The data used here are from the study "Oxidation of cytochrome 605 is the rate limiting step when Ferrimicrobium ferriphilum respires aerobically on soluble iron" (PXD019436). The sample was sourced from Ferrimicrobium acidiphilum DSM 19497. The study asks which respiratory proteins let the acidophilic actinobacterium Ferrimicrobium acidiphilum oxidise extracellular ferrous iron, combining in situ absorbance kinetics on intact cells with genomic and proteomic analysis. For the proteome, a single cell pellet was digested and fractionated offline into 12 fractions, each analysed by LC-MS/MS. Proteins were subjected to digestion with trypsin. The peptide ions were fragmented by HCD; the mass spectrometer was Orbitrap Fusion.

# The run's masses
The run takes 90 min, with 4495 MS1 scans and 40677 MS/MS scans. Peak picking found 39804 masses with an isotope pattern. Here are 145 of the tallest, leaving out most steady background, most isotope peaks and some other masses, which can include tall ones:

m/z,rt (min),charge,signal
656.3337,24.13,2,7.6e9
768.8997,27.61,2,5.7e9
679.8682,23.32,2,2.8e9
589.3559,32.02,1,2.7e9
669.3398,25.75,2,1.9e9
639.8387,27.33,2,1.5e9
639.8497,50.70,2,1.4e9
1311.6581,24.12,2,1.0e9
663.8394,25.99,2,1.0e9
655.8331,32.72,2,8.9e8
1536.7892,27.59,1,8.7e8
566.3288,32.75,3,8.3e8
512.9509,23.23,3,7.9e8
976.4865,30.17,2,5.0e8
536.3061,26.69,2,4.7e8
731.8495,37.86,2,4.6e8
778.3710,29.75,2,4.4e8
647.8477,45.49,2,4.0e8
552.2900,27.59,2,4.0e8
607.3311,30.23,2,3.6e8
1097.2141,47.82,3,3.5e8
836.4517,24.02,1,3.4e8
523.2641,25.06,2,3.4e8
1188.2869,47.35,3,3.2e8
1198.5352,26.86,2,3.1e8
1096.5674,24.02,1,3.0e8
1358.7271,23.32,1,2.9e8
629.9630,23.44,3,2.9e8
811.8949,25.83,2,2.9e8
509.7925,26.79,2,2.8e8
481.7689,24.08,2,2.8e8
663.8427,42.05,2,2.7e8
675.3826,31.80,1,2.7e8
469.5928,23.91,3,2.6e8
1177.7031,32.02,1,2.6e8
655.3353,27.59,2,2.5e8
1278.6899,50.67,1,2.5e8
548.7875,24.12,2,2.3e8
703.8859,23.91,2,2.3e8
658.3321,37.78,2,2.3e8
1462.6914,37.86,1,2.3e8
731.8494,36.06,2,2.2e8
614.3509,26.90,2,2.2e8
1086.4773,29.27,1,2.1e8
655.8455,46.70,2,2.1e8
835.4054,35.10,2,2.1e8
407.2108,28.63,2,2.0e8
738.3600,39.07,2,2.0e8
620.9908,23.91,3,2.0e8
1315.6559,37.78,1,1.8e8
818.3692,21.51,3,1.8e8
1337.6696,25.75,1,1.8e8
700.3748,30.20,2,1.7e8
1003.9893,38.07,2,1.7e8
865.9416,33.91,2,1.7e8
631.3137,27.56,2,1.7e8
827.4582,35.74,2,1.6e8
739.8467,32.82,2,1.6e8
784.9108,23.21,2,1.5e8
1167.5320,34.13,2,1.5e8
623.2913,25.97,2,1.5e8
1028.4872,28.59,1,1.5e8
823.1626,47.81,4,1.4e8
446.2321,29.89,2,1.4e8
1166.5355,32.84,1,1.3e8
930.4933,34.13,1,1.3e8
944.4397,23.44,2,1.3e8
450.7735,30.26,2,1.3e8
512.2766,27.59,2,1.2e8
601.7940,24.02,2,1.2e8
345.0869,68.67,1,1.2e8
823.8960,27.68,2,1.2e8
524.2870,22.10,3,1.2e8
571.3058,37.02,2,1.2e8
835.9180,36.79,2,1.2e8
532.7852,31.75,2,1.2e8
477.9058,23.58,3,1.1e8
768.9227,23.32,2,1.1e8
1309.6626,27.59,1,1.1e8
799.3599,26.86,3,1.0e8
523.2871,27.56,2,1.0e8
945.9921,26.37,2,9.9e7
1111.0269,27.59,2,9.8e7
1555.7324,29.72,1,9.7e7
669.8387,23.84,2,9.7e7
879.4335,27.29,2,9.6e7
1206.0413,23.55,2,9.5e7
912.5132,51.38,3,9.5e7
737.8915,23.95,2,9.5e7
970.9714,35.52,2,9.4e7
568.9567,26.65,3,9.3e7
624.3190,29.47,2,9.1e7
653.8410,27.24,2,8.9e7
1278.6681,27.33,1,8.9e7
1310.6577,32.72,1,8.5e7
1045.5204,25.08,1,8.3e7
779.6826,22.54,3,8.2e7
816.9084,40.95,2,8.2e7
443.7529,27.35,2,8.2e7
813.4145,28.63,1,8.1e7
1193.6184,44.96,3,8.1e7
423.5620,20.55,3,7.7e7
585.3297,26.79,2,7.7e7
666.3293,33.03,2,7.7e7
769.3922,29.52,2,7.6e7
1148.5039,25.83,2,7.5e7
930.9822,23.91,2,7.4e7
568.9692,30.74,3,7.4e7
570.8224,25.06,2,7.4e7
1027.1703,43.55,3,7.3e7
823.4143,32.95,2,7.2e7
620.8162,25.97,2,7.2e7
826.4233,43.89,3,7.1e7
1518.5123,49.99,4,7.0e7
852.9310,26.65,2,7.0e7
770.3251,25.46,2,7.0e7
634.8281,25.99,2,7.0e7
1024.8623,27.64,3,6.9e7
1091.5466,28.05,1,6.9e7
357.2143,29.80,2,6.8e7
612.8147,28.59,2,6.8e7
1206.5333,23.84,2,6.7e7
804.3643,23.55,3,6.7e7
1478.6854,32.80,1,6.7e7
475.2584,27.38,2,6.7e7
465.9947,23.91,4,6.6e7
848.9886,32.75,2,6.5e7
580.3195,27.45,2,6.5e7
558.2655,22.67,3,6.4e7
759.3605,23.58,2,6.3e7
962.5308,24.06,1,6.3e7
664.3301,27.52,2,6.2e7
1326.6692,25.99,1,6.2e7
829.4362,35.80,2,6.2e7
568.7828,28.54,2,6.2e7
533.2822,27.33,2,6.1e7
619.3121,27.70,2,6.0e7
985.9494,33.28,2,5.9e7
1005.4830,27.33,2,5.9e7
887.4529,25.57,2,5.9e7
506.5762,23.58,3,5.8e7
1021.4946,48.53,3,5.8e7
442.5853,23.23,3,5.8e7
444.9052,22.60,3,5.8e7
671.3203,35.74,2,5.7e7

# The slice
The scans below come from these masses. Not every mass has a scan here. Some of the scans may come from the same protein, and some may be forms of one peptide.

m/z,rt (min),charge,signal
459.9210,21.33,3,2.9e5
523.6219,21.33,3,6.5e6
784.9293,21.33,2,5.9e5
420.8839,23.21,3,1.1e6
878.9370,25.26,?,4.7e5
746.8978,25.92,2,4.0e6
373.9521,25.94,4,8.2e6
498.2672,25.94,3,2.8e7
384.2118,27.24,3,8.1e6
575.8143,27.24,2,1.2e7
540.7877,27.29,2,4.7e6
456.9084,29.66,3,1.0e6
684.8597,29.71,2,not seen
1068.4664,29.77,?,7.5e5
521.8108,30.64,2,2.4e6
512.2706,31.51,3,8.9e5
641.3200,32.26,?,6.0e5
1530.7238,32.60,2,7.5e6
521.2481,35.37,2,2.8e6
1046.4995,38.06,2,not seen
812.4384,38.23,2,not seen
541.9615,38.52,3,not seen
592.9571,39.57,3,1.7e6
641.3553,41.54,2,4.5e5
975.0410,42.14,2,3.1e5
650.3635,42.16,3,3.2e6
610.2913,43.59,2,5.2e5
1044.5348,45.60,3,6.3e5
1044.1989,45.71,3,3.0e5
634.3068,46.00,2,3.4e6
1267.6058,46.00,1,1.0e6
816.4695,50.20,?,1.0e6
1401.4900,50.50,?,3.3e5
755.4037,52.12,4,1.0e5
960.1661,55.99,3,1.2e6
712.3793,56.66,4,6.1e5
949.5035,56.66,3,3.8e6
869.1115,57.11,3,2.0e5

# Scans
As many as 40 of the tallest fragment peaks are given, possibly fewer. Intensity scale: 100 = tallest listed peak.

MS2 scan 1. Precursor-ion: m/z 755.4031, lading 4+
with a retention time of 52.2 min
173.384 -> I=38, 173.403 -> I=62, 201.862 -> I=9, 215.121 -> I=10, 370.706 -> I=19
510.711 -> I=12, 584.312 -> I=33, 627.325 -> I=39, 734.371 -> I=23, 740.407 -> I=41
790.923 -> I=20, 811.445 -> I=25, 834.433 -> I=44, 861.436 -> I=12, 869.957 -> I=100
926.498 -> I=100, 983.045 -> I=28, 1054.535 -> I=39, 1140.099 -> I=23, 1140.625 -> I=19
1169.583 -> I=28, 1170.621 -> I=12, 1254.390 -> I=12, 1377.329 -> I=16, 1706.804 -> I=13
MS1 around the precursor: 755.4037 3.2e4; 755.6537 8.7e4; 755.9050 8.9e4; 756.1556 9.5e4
Best match: RANDVAIADQLLASIGQISDIFW[+15.9949]ETKK - 35%; alternatively another sequence or form - 65%
Identified fragments:
1169.583: y9
734.371: y12++
790.923: y13++
834.433: y14++
869.957: y15++
926.498: y16++
983.045: y17++
1140.099: y20++
627.325: b6
740.407: b7
370.706: b7++
811.445: b8
1054.535: b10
584.312: b11++
861.436: y15-NH3++

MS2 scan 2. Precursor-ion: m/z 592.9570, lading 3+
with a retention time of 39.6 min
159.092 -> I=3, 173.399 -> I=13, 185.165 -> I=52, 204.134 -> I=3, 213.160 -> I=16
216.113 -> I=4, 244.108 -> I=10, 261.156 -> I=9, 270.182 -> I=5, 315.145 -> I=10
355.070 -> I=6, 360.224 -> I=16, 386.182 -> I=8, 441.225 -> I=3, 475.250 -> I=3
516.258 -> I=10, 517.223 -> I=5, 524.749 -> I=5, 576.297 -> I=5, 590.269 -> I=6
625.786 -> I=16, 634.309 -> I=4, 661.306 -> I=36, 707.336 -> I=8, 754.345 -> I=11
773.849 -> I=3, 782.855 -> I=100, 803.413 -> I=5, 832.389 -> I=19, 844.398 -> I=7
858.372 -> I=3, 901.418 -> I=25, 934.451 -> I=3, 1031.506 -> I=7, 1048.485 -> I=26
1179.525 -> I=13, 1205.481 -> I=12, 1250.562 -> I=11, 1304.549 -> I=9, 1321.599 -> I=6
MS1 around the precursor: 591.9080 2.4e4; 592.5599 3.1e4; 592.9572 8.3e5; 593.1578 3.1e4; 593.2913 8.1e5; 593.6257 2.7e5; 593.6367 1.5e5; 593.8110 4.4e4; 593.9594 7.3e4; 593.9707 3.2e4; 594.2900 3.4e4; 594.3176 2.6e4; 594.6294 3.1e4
Best match: IVGWAAMFGHMTDVGGK - 99%
Identified fragments:
204.134: y2
261.156: y3
360.224: y4
475.250: y5
576.297: y6
707.336: y7
844.398: y8
901.418: y9
1048.485: y10
524.749: y10++
1179.525: y11
590.269: y11++
1250.562: y12
625.786: y12++
1321.599: y13
661.306: y13++
754.345: y14++
782.855: y15++
832.389: y16++
213.160: b2
270.182: b3
773.849: y15-H2O++
185.165: a2
216.113: GW-CO internal
244.108: GW internal
315.145: GWA internal
386.182: GWAA internal
159.092: W immonium

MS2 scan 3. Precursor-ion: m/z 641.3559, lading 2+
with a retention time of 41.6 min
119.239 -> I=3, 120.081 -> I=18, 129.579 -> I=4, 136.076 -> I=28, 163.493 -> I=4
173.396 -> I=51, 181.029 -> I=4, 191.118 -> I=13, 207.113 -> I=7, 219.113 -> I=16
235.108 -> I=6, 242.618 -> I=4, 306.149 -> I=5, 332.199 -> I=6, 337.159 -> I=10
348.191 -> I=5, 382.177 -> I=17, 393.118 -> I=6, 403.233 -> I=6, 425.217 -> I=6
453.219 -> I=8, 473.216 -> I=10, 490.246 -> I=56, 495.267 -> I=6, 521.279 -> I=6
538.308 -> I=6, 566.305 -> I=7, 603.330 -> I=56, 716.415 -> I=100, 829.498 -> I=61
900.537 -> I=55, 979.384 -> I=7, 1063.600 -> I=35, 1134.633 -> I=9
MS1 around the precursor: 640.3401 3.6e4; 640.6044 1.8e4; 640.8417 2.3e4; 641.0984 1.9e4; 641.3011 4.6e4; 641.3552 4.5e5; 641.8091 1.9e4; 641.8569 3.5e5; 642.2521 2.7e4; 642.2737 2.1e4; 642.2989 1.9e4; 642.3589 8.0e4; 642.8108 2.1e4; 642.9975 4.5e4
Best match: FAYALLLPSMR - 99%
Identified fragments:
490.246: y4
603.330: y5
716.415: y6
829.498: y7
900.537: y8
1063.600: y9
1134.633: y10
219.113: b2
382.177: b3
453.219: b4
566.305: b5
473.216: y4-NH3
191.118: a2
425.217: a4
207.113: AY-CO internal
235.108: AY internal
348.191: YAL internal
120.081: F immonium
136.076: Y immonium

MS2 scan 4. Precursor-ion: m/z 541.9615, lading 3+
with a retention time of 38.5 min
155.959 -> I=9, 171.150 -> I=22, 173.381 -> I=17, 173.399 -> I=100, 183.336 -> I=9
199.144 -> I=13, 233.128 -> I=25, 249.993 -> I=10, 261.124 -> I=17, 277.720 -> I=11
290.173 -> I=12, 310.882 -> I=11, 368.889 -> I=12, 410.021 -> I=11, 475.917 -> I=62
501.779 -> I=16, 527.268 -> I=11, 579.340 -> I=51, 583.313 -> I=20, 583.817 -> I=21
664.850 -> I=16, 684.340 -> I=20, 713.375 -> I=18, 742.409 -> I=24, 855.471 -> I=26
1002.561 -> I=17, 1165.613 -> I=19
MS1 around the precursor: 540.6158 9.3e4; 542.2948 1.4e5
Best match: VVPYYFLYPHIGR - 99%
Identified fragments:
579.340: y5
290.173: y5++
742.409: y6
855.471: y7
1002.561: y8
501.779: y8++
1165.613: y9
583.313: y9++
664.850: y10++
713.375: y11++
475.917: y11+++
199.144: b2
233.128: y4-NH3++
171.150: a2
261.124: PY internal
684.340: PYYFL internal
583.817: y9++ iso1

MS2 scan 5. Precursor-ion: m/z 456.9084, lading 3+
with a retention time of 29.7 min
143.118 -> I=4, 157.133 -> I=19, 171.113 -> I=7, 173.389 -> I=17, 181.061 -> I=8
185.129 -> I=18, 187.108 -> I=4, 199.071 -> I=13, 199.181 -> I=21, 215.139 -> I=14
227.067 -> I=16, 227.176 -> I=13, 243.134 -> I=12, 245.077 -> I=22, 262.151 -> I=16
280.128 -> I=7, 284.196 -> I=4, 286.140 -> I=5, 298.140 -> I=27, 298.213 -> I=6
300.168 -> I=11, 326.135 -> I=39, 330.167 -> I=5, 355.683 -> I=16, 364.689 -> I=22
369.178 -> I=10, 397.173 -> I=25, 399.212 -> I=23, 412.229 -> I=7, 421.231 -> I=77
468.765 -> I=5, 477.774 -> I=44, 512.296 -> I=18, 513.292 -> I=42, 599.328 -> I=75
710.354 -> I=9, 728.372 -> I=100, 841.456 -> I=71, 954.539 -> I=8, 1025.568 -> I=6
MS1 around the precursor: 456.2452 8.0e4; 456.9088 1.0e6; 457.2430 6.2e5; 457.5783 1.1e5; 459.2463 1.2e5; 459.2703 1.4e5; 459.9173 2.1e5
Best match: EDVALLESLHSR - 99%
Identified fragments:
262.151: y2
399.212: y3
512.296: y4
599.328: y5
300.168: y5++
728.372: y6
364.689: y6++
841.456: y7
421.231: y7++
954.539: y8
477.774: y8++
1025.568: y9
513.292: y9++
245.077: b2
710.354: y6-H2O
355.683: y6-H2O++
412.229: y7-H2O++
468.765: y8-H2O++
227.067: b2-H2O
326.135: b3-H2O
397.173: b4-H2O
143.118: VA-CO internal
157.133: AL-CO internal
171.113: VA internal
185.129: AL internal
199.181: LL-CO internal
215.139: LE-CO internal
227.176: LL internal
243.134: LE internal
284.196: VAL internal
286.140: DVA internal
298.213: ALL internal
330.167: LES internal

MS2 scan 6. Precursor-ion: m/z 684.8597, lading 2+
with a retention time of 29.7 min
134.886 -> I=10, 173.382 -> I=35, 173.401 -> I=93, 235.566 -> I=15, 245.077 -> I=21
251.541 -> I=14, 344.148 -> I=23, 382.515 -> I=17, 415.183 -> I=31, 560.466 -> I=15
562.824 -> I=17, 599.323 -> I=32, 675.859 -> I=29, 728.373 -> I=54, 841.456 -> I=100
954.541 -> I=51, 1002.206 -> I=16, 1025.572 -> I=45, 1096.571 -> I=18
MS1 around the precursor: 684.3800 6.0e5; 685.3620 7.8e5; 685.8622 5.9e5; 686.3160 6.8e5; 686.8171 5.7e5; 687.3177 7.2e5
Same neutral mass as scan 5, at another charge and at about the same time. Shared peaks include that scan's b2, y5, y6, y7, y8 and y9.
Best match: EDVALLESLHSR - 99%
Identified fragments:
599.323: y5
728.373: y6
841.456: y7
954.541: y8
1025.572: y9
562.824: y10++
245.077: b2
344.148: b3
415.183: b4
675.859: parent-H2O++

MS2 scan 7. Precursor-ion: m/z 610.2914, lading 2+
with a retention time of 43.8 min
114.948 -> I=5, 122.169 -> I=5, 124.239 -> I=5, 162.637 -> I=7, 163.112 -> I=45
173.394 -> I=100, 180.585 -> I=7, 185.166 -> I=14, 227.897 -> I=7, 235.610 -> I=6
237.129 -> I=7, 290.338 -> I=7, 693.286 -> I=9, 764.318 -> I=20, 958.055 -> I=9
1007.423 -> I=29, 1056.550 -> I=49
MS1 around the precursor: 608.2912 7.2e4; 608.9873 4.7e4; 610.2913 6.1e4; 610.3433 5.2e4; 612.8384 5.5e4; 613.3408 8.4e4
Best match: IVGWAAMFGHM - 90%
Identified fragments:
693.286: y6
764.318: y7
1007.423: y9
185.166: a2

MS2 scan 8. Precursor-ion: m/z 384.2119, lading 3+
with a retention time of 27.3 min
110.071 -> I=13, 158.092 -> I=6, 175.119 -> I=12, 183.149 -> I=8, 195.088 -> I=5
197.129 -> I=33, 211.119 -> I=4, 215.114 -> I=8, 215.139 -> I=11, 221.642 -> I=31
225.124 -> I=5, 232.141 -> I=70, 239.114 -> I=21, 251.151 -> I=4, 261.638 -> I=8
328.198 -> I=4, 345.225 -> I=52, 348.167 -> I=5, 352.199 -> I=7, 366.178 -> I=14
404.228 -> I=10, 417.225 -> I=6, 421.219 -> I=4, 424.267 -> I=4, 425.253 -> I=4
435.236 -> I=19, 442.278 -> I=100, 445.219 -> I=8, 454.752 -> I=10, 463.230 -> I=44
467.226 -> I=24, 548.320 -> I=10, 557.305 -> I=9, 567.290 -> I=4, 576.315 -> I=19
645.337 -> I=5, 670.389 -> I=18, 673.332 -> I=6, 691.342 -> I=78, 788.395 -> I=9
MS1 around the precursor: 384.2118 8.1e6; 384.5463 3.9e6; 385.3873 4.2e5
Best match: ELTHLDPLGR - 99%
Identified fragments:
175.119: y1
232.141: y2
345.225: y3
442.278: y4
221.642: y4++
557.305: y5
670.389: y6
404.228: y7++
454.752: y8++
158.092: y1-NH3
215.114: y2-NH3
328.198: y3-NH3
424.267: y4-H2O
425.253: y4-NH3
225.124: b2-H2O
463.230: b4-H2O
576.315: b5-H2O
691.342: b6-H2O
788.395: b7-H2O
215.139: a2
211.119: TH-CO internal
239.114: TH internal
251.151: HL internal
352.199: LTH internal
366.178: HLD internal
467.226: THLD internal
110.071: H immonium

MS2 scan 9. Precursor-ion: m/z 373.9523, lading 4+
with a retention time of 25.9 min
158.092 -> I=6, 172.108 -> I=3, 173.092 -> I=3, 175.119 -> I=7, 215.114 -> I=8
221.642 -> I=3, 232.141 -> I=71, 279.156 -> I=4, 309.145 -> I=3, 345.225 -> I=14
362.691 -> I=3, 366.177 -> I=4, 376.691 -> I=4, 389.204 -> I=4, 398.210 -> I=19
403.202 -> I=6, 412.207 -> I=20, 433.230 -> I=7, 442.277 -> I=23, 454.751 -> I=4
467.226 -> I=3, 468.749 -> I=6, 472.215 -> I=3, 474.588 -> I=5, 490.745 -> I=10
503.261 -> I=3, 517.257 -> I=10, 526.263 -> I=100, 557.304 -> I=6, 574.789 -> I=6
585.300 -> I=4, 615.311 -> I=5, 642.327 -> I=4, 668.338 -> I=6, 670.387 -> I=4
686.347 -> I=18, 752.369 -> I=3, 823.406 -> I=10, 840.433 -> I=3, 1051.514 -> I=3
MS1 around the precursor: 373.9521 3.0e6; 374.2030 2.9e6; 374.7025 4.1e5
Compared with scan 8, this peptide measures about 342.17 Da heavier. Recurring here: scan 8's y1, y2, y3, y4, y4++, y5, y6 and y8++.
Best match: ADRELTHLDPLGR - 99%
Identified fragments:
175.119: y1
232.141: y2
345.225: y3
442.277: y4
221.642: y4++
557.304: y5
279.156: y5++
670.387: y6
454.751: y8++
474.588: y12+++
472.215: b4
585.300: b5
686.347: b6
823.406: b7
412.207: b7++
468.749: b8++
1051.514: b9
526.263: b9++
574.789: b10++
158.092: y1-NH3
215.114: y2-NH3
668.338: b6-H2O
403.202: b7-H2O++
517.257: b9-H2O++
366.177: HLD internal
467.226: THLD internal

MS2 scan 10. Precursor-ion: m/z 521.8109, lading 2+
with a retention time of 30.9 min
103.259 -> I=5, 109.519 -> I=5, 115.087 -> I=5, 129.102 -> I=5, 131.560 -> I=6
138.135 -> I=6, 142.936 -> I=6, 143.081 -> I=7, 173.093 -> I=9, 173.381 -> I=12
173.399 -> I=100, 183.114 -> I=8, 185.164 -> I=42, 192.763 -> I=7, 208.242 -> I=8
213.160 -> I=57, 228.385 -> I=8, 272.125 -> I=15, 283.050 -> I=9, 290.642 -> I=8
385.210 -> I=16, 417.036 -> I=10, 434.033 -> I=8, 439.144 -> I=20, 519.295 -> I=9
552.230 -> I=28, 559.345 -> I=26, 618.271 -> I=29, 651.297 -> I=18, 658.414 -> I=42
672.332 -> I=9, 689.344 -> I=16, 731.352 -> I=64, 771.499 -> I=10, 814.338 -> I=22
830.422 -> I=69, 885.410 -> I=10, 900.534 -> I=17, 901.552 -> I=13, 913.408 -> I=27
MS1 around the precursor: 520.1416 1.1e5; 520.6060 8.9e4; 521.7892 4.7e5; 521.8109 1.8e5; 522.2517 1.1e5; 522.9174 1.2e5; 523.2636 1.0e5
Best match: AAELVALEVK - 90%
Identified fragments:
559.345: y5
658.414: y6
771.499: y7
900.534: y8
143.081: b2
272.125: b3
385.210: b4
129.102: y1-H2O
115.087: a2

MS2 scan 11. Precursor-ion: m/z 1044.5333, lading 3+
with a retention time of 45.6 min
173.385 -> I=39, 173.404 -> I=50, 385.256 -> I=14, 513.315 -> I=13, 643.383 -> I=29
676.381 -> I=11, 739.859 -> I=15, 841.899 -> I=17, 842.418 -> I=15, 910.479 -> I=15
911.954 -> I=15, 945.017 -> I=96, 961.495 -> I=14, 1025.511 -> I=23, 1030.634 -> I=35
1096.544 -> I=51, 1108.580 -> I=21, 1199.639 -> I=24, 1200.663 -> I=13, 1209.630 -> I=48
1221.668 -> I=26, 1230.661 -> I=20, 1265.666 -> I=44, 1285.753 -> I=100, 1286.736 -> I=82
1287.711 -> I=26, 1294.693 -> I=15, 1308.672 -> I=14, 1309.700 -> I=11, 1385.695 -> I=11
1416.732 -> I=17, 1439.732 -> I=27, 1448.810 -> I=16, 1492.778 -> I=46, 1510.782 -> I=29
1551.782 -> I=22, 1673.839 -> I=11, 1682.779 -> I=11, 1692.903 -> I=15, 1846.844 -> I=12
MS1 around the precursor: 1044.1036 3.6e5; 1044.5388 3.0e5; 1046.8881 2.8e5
Best match: LSAMIRPLYANWYGGEVIADSFYGAPLR at M+1 - 90%
Identified fragments:
385.256: y3
513.315: y5
676.381: y6
910.479: y8
1025.511: y9
1096.544: y10
1209.630: y11
1551.782: y15
1230.661: b11
1416.732: b12
911.954: b16++
961.495: b17++

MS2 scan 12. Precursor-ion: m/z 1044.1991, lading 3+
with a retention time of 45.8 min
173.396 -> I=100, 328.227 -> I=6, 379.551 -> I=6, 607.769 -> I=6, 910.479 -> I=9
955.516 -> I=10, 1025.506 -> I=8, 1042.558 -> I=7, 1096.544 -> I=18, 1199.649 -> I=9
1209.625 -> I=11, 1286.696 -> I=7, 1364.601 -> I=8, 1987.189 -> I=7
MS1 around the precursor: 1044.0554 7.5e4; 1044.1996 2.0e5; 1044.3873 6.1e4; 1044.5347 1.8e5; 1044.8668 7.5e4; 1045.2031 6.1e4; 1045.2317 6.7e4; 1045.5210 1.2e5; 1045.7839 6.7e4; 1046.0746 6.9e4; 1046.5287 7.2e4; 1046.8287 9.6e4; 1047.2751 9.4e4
Best match: LSAMIRPLYANWYGGEVIADSFYGAPLR - 60%; alternatively another sequence or form - 40%
Identified fragments:
910.479: y8
1025.506: y9
1096.544: y10
1209.625: y11

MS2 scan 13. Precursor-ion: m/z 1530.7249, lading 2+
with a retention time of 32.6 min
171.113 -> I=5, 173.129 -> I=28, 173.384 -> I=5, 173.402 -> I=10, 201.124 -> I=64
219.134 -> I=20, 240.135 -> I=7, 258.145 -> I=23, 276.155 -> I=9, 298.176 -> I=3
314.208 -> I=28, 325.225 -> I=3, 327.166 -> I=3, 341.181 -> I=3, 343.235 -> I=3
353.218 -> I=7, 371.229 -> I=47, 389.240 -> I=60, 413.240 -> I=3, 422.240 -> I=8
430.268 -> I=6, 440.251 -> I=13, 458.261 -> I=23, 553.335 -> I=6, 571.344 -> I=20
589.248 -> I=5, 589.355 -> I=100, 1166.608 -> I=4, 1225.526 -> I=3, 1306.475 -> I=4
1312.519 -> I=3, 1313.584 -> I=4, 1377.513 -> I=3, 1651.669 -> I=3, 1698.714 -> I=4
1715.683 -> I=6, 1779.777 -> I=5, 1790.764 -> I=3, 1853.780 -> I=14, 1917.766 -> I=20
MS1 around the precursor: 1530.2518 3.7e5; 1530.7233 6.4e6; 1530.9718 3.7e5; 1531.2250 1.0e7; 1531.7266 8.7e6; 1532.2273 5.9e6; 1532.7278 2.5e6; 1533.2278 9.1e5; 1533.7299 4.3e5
Best match: no reliable match

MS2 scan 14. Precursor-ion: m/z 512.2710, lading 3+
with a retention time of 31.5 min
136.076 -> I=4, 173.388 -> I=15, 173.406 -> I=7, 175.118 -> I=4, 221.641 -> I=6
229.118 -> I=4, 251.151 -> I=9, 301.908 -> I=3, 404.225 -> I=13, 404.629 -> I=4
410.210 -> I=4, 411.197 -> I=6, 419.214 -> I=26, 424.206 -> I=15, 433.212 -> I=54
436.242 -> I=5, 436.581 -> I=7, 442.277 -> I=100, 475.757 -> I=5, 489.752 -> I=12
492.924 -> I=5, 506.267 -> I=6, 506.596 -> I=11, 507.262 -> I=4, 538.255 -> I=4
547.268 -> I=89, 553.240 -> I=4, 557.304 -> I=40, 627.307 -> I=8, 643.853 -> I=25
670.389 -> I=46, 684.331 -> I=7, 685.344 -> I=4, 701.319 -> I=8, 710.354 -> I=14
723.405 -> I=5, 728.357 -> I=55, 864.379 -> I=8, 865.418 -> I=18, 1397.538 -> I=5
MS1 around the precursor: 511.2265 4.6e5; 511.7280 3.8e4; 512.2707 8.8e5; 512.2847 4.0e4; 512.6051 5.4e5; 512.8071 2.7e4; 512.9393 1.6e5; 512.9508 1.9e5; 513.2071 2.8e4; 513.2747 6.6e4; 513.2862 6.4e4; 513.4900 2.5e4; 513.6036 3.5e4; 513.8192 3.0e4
Relative to scan 9, the neutral mass is about 42.01 Da heavier. Shared peaks include that scan's y1, y4, y4++, y5 and y6. Shifted by that mass, divided by the ion's charge: that scan's b5 to 627.307, b6 to 728.357, b7 to 865.418, b7++ to 433.212, b8++ to 489.752.
Best match: [+42.0106]-ADRELTHLDPLGR - 99%
Identified fragments:
175.118: y1
442.277: y4
221.641: y4++
557.304: y5
670.389: y6
404.225: y7++
436.242: y11+++
627.307: b5
728.357: b6
865.418: b7
433.212: b7++
489.752: b8++
547.268: b9++
710.354: b6-H2O
424.206: b7-H2O++
538.255: b9-H2O++
506.267: parent-H2O+++
506.596: parent-NH3+++
229.118: LD internal
251.151: HL internal

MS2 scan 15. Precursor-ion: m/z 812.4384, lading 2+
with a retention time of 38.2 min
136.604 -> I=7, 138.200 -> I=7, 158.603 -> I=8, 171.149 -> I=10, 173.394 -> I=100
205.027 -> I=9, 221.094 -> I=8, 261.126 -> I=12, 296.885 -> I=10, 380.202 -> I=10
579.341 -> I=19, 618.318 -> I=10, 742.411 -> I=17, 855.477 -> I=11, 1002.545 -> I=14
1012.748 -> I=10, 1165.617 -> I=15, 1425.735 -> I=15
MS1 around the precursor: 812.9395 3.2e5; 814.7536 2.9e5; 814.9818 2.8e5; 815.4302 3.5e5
The same neutral mass as scan 4, at another charge and at about the same time. Recurring here: scan 4's y5, y6, y7, y8 and y9.
Best match: VVPYYFLYPHIGR - 99%
Identified fragments:
579.341: y5
742.411: y6
855.477: y7
1002.545: y8
1165.617: y9
1425.735: y11
171.149: a2

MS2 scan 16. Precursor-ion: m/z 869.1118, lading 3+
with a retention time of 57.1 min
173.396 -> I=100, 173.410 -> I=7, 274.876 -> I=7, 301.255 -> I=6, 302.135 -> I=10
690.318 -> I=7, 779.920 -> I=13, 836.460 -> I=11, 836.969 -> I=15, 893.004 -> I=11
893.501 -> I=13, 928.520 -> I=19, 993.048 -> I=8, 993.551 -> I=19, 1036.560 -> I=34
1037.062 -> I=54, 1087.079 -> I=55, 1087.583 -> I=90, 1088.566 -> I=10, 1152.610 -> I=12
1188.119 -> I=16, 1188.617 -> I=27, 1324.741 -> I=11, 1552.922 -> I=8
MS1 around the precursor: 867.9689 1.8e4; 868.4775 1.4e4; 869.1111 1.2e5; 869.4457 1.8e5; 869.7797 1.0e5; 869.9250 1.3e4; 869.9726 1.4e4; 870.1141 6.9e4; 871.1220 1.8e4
Best match: ETAMTSEALLSFAHEIVETLVASR - 90%
Identified fragments:
1324.741: y12
779.920: y14++
836.460: y15++
893.004: y16++
928.520: y17++
993.048: y18++
1036.560: y19++
1087.079: y20++
1152.610: y21++
1188.119: y22++
302.135: b3
836.969: y15++ iso1
893.501: y16++ iso1
993.551: y18++ iso1
1037.062: y19++ iso1
1087.583: y20++ iso1
1188.617: y22++ iso1

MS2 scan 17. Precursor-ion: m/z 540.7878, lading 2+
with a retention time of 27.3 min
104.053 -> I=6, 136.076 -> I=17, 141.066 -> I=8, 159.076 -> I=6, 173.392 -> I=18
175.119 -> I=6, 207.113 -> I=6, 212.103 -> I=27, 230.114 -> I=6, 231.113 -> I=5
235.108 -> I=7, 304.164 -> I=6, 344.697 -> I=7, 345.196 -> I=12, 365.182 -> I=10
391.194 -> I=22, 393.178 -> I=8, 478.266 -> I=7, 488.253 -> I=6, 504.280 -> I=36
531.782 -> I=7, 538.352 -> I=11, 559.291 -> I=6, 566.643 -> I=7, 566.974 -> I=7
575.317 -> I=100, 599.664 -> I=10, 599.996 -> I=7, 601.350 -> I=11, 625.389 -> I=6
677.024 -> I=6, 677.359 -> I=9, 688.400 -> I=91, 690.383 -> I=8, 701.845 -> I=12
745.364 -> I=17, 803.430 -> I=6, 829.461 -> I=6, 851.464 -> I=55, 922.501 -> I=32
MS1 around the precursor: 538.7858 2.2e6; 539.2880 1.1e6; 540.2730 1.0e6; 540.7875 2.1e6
Best match: GTAYLALSER - 99%
Identified fragments:
175.119: y1
304.164: y2
391.194: y3
504.280: y4
575.317: y5
688.400: y6
851.464: y7
922.501: y8
159.076: b2
230.114: b3
393.178: b4
690.383: b7
141.066: b2-H2O
212.103: b3-H2O
488.253: b5-H2O
559.291: b6-H2O
365.182: a4
531.782: parent-H2O++
207.113: AY-CO internal
235.108: AY internal
136.076: Y immonium

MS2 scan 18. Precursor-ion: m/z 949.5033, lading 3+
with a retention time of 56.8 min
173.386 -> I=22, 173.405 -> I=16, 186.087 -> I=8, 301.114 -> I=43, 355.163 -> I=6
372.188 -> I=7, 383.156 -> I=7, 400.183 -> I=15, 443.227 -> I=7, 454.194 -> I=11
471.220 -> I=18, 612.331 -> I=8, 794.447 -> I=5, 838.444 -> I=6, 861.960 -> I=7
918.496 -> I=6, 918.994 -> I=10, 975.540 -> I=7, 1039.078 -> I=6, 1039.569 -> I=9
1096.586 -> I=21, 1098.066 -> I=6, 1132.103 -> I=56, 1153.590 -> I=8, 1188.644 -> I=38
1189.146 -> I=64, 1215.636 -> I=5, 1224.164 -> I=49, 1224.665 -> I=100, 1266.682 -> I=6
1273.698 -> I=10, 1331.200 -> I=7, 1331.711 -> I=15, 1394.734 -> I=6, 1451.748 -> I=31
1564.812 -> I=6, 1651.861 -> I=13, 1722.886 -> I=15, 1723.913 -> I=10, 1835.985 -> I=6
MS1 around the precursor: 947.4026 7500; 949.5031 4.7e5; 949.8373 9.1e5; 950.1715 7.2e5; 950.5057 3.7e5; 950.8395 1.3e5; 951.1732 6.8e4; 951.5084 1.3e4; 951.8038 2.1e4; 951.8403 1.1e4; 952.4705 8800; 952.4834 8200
Best match: ANDVAIADQLLASIGQISDIFWETKK - 98%
Identified fragments:
838.444: y6
1153.590: y9
1266.682: y10
1394.734: y11
1451.748: y12
1651.861: y14
1722.886: y15
861.960: y15++
1835.985: y16
918.496: y16++
1039.078: y18++
1096.586: y19++
1132.103: y20++
1188.644: y21++
1224.164: y22++
1273.698: y23++
1331.200: y24++
186.087: b2
301.114: b3
400.183: b4
471.220: b5
1215.636: y22-NH3++
383.156: b4-NH3
454.194: b5-NH3
372.188: a4
443.227: a5
918.994: y16++ iso1
1189.146: y21++ iso1
1224.665: y22++ iso1
1331.711: y24++ iso1

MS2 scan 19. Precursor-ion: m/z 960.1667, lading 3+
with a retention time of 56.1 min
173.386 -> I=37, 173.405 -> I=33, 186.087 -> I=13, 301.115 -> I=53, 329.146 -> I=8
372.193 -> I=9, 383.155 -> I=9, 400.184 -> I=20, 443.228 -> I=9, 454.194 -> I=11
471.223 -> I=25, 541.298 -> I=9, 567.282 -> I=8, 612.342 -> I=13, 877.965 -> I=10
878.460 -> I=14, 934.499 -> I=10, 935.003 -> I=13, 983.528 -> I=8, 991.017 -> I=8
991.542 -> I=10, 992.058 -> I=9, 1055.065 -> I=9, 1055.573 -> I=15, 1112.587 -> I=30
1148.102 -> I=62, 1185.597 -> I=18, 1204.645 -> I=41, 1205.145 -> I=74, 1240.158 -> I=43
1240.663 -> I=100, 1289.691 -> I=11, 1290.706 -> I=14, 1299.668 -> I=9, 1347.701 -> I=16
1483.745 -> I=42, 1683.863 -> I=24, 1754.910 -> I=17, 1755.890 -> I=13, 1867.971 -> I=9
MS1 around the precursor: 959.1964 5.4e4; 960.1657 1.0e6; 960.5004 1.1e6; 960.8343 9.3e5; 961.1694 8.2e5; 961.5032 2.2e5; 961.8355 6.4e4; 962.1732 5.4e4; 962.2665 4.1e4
Compared with scan 18, the neutral mass is about 31.99 Da heavier. The peaks in common include scan 18's b2, b3, b4 and b5. Shifted by that mass, divided by the ion's charge: scan 18's y9 to 1185.597, y12 to 1483.745, y14 to 1683.863, y15 to 1754.910, y15++ to 877.965.
Best match: ANDVAIADQLLASIGQISDIFW[+31.9898]ETKK - 80%; alternatively another sequence or form - 20%
Identified fragments:
983.528: y7
1185.597: y9
1483.745: y12
1683.863: y14
1754.910: y15
877.965: y15++
1867.971: y16
934.499: y16++
1055.065: y18++
1112.587: y19++
1148.102: y20++
1204.645: y21++
1240.158: y22++
1289.691: y23++
186.087: b2
301.115: b3
400.184: b4
471.223: b5
383.155: b4-NH3
454.194: b5-NH3
567.282: b6-NH3
443.228: a5
329.146: NDV internal
878.460: y15++ iso1
935.003: y16++ iso1
1055.573: y18++ iso1
1205.145: y21++ iso1
1240.663: y22++ iso1

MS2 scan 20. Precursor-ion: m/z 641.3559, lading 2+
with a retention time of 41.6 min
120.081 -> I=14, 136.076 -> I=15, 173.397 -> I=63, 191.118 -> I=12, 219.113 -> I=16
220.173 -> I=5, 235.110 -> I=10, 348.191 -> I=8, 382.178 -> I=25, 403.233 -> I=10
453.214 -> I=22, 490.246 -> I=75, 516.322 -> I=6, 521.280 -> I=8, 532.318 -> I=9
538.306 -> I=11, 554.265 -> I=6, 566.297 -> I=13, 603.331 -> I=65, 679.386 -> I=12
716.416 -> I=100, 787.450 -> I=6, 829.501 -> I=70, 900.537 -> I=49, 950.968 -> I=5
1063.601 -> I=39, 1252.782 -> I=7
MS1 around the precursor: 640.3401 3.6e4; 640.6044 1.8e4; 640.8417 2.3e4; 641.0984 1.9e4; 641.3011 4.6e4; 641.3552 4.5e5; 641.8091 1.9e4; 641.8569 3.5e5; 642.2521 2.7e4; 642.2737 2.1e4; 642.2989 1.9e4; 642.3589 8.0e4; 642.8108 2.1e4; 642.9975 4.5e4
Same precursor as scan 3 and at about the same time. Recurring here: that scan's b4, b5, y4, y5, y6, y7, y8 and y9.
Best match: FAYALLLPSMR - 99%
Identified fragments:
490.246: y4
603.331: y5
716.416: y6
829.501: y7
900.537: y8
1063.601: y9
219.113: b2
382.178: b3
453.214: b4
566.297: b5
679.386: b6
191.118: a2
538.306: a5
235.110: AY internal
348.191: YAL internal
120.081: F immonium
136.076: Y immonium

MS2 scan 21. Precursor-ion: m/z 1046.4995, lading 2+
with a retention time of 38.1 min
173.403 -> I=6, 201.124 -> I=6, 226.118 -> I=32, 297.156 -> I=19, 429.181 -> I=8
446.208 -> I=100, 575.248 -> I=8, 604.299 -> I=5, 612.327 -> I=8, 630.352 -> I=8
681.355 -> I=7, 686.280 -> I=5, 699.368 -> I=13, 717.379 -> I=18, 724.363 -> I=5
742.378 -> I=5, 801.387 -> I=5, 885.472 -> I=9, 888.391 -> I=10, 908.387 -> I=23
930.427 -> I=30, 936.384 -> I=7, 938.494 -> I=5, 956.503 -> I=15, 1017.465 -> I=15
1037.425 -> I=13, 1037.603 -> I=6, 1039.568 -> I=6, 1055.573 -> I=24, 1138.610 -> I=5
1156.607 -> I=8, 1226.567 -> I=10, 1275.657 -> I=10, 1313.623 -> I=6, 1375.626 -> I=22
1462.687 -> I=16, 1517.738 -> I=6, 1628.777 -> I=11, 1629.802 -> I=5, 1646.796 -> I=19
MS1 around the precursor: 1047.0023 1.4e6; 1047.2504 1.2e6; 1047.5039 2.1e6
Best match: unidentified

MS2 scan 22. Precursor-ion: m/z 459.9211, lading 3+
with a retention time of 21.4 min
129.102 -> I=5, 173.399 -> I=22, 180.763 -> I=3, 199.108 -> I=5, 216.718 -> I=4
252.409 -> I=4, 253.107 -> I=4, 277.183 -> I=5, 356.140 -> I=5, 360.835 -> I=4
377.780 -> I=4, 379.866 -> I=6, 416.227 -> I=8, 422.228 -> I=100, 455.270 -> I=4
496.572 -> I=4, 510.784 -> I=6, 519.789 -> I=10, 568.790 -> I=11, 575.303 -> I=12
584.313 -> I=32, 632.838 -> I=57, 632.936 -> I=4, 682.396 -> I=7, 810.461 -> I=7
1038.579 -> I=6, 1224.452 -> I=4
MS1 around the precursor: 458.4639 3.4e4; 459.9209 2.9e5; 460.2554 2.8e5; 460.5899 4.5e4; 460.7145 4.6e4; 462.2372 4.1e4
Best match: LPEEVQEHLRK - 99%
Identified fragments:
277.183: y4++
682.396: y5
810.461: y6
455.270: y7++
1038.579: y8
519.789: y8++
584.313: y9++
632.838: y10++
422.228: y10+++
129.102: y1-H2O
510.784: y8-H2O++
575.303: y9-H2O++

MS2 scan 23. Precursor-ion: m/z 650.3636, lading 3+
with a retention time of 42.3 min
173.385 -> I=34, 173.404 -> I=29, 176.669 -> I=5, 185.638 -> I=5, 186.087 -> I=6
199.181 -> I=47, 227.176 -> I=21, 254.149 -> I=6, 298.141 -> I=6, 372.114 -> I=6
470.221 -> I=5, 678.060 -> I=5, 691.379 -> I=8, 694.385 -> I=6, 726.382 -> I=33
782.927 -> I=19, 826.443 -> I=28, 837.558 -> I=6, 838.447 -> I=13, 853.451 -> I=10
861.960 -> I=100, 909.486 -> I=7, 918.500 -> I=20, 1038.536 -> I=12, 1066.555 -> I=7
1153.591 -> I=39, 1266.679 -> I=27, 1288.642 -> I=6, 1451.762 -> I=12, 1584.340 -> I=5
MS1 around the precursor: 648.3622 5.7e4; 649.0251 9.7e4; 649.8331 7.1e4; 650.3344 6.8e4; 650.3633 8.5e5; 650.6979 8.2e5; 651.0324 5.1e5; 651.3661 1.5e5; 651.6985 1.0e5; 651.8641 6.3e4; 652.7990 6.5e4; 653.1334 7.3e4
Against scan 18, the neutral mass is about 897.42 Da lighter. The peaks in common include that scan's y6, y9, y10, y12, y15++ and y16++.
Best match: LLASIGQISDIFWETKK - 99%
Identified fragments:
691.379: y5
838.447: y6
1066.555: y8
1153.591: y9
1266.679: y10
1451.762: y12
726.382: y12++
782.927: y13++
826.443: y14++
861.960: y15++
918.500: y16++
227.176: b2
853.451: y15-NH3++
909.486: y16-H2O++
199.181: a2
186.087: GQ internal

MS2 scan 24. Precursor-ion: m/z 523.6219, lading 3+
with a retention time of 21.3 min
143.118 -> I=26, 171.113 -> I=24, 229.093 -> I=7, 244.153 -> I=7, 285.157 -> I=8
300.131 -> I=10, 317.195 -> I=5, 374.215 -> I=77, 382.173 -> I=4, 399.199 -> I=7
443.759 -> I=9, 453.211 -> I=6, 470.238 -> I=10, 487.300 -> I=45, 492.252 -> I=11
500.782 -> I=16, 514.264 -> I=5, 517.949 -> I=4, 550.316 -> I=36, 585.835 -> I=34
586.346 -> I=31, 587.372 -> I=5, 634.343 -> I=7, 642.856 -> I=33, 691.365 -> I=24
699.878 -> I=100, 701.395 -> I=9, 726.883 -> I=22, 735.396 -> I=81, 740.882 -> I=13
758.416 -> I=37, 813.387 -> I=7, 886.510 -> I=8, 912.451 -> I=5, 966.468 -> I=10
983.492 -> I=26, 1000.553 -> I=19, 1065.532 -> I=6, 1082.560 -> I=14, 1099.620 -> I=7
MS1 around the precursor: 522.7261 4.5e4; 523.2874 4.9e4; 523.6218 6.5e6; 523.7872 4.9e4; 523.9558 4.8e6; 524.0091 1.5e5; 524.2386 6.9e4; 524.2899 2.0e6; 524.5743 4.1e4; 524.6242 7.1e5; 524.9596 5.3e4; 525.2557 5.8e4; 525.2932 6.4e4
Best match: VANNAVNKGDVLGAAR - 99%
Identified fragments:
317.195: y3
374.215: y4
487.300: y5
244.153: y5++
701.395: y7
758.416: y8
886.510: y9
443.759: y9++
1000.553: y10
500.782: y10++
1099.620: y11
550.316: y11++
585.835: y12++
642.856: y13++
699.878: y14++
735.396: y15++
171.113: b2
285.157: b3
399.199: b4
470.238: b5
983.492: b10
492.252: b10++
1082.560: b11
634.343: y13-NH3++
691.365: y14-NH3++
726.883: y15-NH3++
382.173: b4-NH3
453.211: b5-NH3
966.468: b10-NH3
1065.532: b11-NH3
143.118: a2
517.949: parent-NH3+++
229.093: NN internal
300.131: ANN internal

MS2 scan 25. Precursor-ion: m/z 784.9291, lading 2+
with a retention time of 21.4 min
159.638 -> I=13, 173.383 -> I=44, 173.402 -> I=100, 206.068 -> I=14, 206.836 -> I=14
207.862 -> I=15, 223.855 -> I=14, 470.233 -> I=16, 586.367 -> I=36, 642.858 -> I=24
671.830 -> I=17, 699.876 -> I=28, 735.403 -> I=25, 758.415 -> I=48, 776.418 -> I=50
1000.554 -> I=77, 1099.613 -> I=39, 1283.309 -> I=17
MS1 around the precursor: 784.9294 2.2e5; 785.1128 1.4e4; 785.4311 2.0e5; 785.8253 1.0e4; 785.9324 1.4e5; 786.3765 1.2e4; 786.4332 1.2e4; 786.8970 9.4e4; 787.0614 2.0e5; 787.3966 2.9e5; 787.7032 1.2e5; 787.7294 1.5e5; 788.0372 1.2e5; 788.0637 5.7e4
Same neutral mass as scan 24, in a different charge state and at about the same time. Recurring here: scan 24's b5, y8, y10, y11, y13++, y14++ and y15++.
Best match: VANNAVNKGDVLGAAR - 90%
Identified fragments:
586.367: y6
758.415: y8
1000.554: y10
1099.613: y11
642.858: y13++
699.876: y14++
735.403: y15++
470.233: b5
776.418: parent-NH3++

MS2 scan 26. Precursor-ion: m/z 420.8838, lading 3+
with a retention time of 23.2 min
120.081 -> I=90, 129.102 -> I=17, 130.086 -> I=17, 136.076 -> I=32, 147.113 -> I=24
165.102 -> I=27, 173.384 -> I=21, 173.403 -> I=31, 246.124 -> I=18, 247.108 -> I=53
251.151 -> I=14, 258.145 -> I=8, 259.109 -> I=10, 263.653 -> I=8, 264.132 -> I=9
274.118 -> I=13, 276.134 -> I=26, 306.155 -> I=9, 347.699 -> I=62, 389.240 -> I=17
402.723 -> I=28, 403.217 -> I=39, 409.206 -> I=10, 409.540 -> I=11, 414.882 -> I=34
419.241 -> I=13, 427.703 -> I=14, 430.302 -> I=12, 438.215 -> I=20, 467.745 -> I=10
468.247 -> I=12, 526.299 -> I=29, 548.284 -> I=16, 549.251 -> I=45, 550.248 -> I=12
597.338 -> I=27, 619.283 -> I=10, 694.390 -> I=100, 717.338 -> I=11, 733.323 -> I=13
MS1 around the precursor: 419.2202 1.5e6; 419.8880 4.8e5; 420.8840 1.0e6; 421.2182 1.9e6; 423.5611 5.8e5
Best match: QYFQPAHLEK - 99%
Identified fragments:
147.113: y1
389.240: y3
526.299: y4
263.653: y4++
597.338: y5
694.390: y6
347.699: y6++
129.102: y1-H2O
130.086: y1-NH3
258.145: y2-H2O
402.723: y7-H2O++
403.217: y7-NH3++
274.118: b2-H2O
549.251: b4-H2O
717.338: b6-H2O
427.703: b7-H2O++
264.132: a2
414.882: parent-H2O+++
251.151: HL internal
276.134: FQ internal
306.155: PAH internal
419.241: PAHL internal
548.284: PAHLE internal
120.081: F immonium
136.076: Y immonium

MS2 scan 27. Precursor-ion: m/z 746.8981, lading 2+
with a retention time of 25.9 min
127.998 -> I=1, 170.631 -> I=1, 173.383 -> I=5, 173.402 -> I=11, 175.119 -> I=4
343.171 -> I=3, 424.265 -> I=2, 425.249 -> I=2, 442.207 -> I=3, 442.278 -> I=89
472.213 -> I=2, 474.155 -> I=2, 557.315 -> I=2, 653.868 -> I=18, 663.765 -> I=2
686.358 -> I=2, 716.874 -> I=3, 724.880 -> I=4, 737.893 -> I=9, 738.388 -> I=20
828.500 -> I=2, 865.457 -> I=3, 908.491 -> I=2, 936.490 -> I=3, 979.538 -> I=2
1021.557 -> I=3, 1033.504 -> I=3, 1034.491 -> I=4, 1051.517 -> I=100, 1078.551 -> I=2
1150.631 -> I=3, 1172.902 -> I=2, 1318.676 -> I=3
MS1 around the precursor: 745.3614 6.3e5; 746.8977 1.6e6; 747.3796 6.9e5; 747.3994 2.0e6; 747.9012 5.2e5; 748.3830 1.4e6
Same neutral mass as scan 9, at another charge and at about the same time. The peaks in common include scan 9's b4, b6, b9, y1, y4 and y5.
Best match: ADRELTHLDPLGR - 99%
Identified fragments:
175.119: y1
442.278: y4
557.315: y5
908.491: y8
1150.631: y10
653.868: y11++
343.171: b3
472.213: b4
686.358: b6
936.490: b8
1051.517: b9
1318.676: b12
424.265: y4-H2O
425.249: y4-NH3
1033.504: b9-H2O
1034.491: b9-NH3
737.893: parent-H2O++
738.388: parent-NH3++

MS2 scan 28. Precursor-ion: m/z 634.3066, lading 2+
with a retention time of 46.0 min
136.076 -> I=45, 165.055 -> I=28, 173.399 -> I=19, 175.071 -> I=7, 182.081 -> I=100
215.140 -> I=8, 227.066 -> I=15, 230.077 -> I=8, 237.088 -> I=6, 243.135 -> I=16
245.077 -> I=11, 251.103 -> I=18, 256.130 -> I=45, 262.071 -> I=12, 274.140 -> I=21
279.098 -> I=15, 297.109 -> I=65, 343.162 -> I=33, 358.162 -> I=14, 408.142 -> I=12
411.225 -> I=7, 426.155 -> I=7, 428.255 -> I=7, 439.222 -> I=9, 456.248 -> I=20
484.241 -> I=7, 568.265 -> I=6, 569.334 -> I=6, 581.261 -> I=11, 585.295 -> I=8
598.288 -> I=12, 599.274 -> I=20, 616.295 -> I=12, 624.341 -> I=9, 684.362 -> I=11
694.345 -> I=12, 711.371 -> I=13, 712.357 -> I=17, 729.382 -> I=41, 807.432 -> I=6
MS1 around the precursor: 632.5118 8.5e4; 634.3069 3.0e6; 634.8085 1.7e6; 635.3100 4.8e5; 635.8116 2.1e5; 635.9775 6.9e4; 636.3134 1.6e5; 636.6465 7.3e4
Best match: SSVIDNLLEDY - 99%
Identified fragments:
182.081: y1
297.109: y2
426.155: y3
175.071: b2
274.140: b3
616.295: b6
729.382: b7
279.098: y2-H2O
408.142: y3-H2O
256.130: b3-H2O
484.241: b5-H2O
598.288: b6-H2O
599.274: b6-NH3
711.371: b7-H2O
712.357: b7-NH3
215.140: LE-CO internal
227.066: ED-H2O internal
230.077: DN internal
243.135: LE internal
245.077: ED internal
343.162: IDN internal
358.162: LED internal
456.248: IDNL internal
136.076: Y immonium

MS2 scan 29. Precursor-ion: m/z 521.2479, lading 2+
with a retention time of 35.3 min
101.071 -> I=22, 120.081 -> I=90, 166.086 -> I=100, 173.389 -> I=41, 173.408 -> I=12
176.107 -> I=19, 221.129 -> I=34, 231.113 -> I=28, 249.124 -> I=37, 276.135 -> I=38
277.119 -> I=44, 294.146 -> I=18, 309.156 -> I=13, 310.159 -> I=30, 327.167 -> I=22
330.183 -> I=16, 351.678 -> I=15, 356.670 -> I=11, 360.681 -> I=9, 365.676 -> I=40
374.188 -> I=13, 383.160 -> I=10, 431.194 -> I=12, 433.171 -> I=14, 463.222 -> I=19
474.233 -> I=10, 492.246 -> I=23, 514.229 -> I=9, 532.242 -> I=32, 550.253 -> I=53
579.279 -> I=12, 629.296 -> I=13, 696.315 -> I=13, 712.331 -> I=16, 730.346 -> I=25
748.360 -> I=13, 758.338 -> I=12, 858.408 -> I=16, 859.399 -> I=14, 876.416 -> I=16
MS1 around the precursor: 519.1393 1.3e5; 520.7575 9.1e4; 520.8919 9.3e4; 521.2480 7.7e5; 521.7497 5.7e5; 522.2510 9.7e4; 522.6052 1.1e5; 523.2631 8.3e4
Best match: no confident match

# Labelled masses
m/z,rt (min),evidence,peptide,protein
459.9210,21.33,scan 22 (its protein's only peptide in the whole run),LPEEVQEHLRK,HicB family protein (A0A0D8FRV7) (rests on one peptide)
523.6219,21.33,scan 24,VANNAVNKGDVLGAAR,moaC
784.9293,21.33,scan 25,VANNAVNKGDVLGAAR,moaC
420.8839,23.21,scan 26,QYFQPAHLEK,sodN
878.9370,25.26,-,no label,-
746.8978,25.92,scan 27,ADRELTHLDPLGR,moaC
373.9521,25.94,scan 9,ADRELTHLDPLGR,moaC
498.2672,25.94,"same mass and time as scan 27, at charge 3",ADRELTHLDPLGR,moaC
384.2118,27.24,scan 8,ELTHLDPLGR,moaC
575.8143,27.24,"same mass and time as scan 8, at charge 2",ELTHLDPLGR,moaC
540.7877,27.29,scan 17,GTAYLALSER,csd2
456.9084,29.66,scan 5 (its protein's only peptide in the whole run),EDVALLESLHSR,prfB (rests on one peptide)
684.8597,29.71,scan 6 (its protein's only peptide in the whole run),EDVALLESLHSR,prfB (rests on one peptide)
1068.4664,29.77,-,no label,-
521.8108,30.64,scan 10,AAELVALEVK,apc4
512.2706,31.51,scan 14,[+42.0106]-ADRELTHLDPLGR,moaC
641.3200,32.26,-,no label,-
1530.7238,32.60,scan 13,no label,-
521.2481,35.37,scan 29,no label,-
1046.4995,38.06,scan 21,no label,-
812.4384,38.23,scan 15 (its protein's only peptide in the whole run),VVPYYFLYPHIGR,Uncharacterized protein (A0A0D8FUV0) (rests on one peptide)
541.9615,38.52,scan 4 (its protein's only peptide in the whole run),VVPYYFLYPHIGR,Uncharacterized protein (A0A0D8FUV0) (rests on one peptide)
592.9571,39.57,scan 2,IVGWAAMFGHMTDVGGK,apc4
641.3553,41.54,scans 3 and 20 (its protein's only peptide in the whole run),FAYALLLPSMR,pbuE (rests on one peptide)
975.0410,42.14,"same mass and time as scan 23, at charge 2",LLASIGQISDIFWETKK,sodN
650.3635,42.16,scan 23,LLASIGQISDIFWETKK,sodN
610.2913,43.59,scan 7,IVGWAAMFGHM,apc4
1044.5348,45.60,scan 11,LSAMIRPLYANWYGGEVIADSFYGAPLR at M+1,csd2
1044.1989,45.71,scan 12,LSAMIRPLYANWYGGEVIADSFYGAPLR (uncertain),"csd2, if the peptide is right"
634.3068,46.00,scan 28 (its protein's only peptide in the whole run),SSVIDNLLEDY,dppB1 (rests on one peptide)
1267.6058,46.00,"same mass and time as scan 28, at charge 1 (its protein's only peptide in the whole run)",SSVIDNLLEDY,dppB1 (rests on one peptide)
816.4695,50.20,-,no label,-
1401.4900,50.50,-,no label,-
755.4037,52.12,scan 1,RANDVAIADQLLASIGQISDIFW[+15.9949]ETKK (only a guess),"sodN, if the peptide is right"
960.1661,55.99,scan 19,ANDVAIADQLLASIGQISDIFW[+31.9898]ETKK (uncertain),"sodN, if the peptide is right"
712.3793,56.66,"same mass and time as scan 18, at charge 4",ANDVAIADQLLASIGQISDIFWETKK,sodN
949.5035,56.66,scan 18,ANDVAIADQLLASIGQISDIFWETKK,sodN
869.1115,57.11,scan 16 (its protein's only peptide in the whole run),ETAMTSEALLSFAHEIVETLVASR,Uncharacterized protein (A0A0D8FWR4) (rests on one peptide)

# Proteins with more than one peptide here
- Scans 2, 7 and 10: 3 peptides of Acetophenone carboxylase delta subunit (apc4, A0A0D8FXP2). These scans cover residues 122-138 and 536-545 of its 619 residues.
- Scans 8, 9, 14, 24, 25 and 27: 3 peptides of Cyclic pyranopterin monophosphate synthase (moaC, A0A0D8FXC7). These scans cover residues 2-14 and 46-61 of its 161 residues.
- Scans 11 and 17: 2 peptides of Putative cysteine desulfurase (csd2, A0A0D8FWW1). These scans cover residues 203-240 of its 354 residues. Scan 12 may belong here too.
- Scans 18, 23 and 26: 3 peptides of Superoxide dismutase [Ni] (sodN, A0A0D8FWJ3). These scans cover residues 148-157 and 178-203 of its 203 residues. Scans 1 and 19 may belong here too.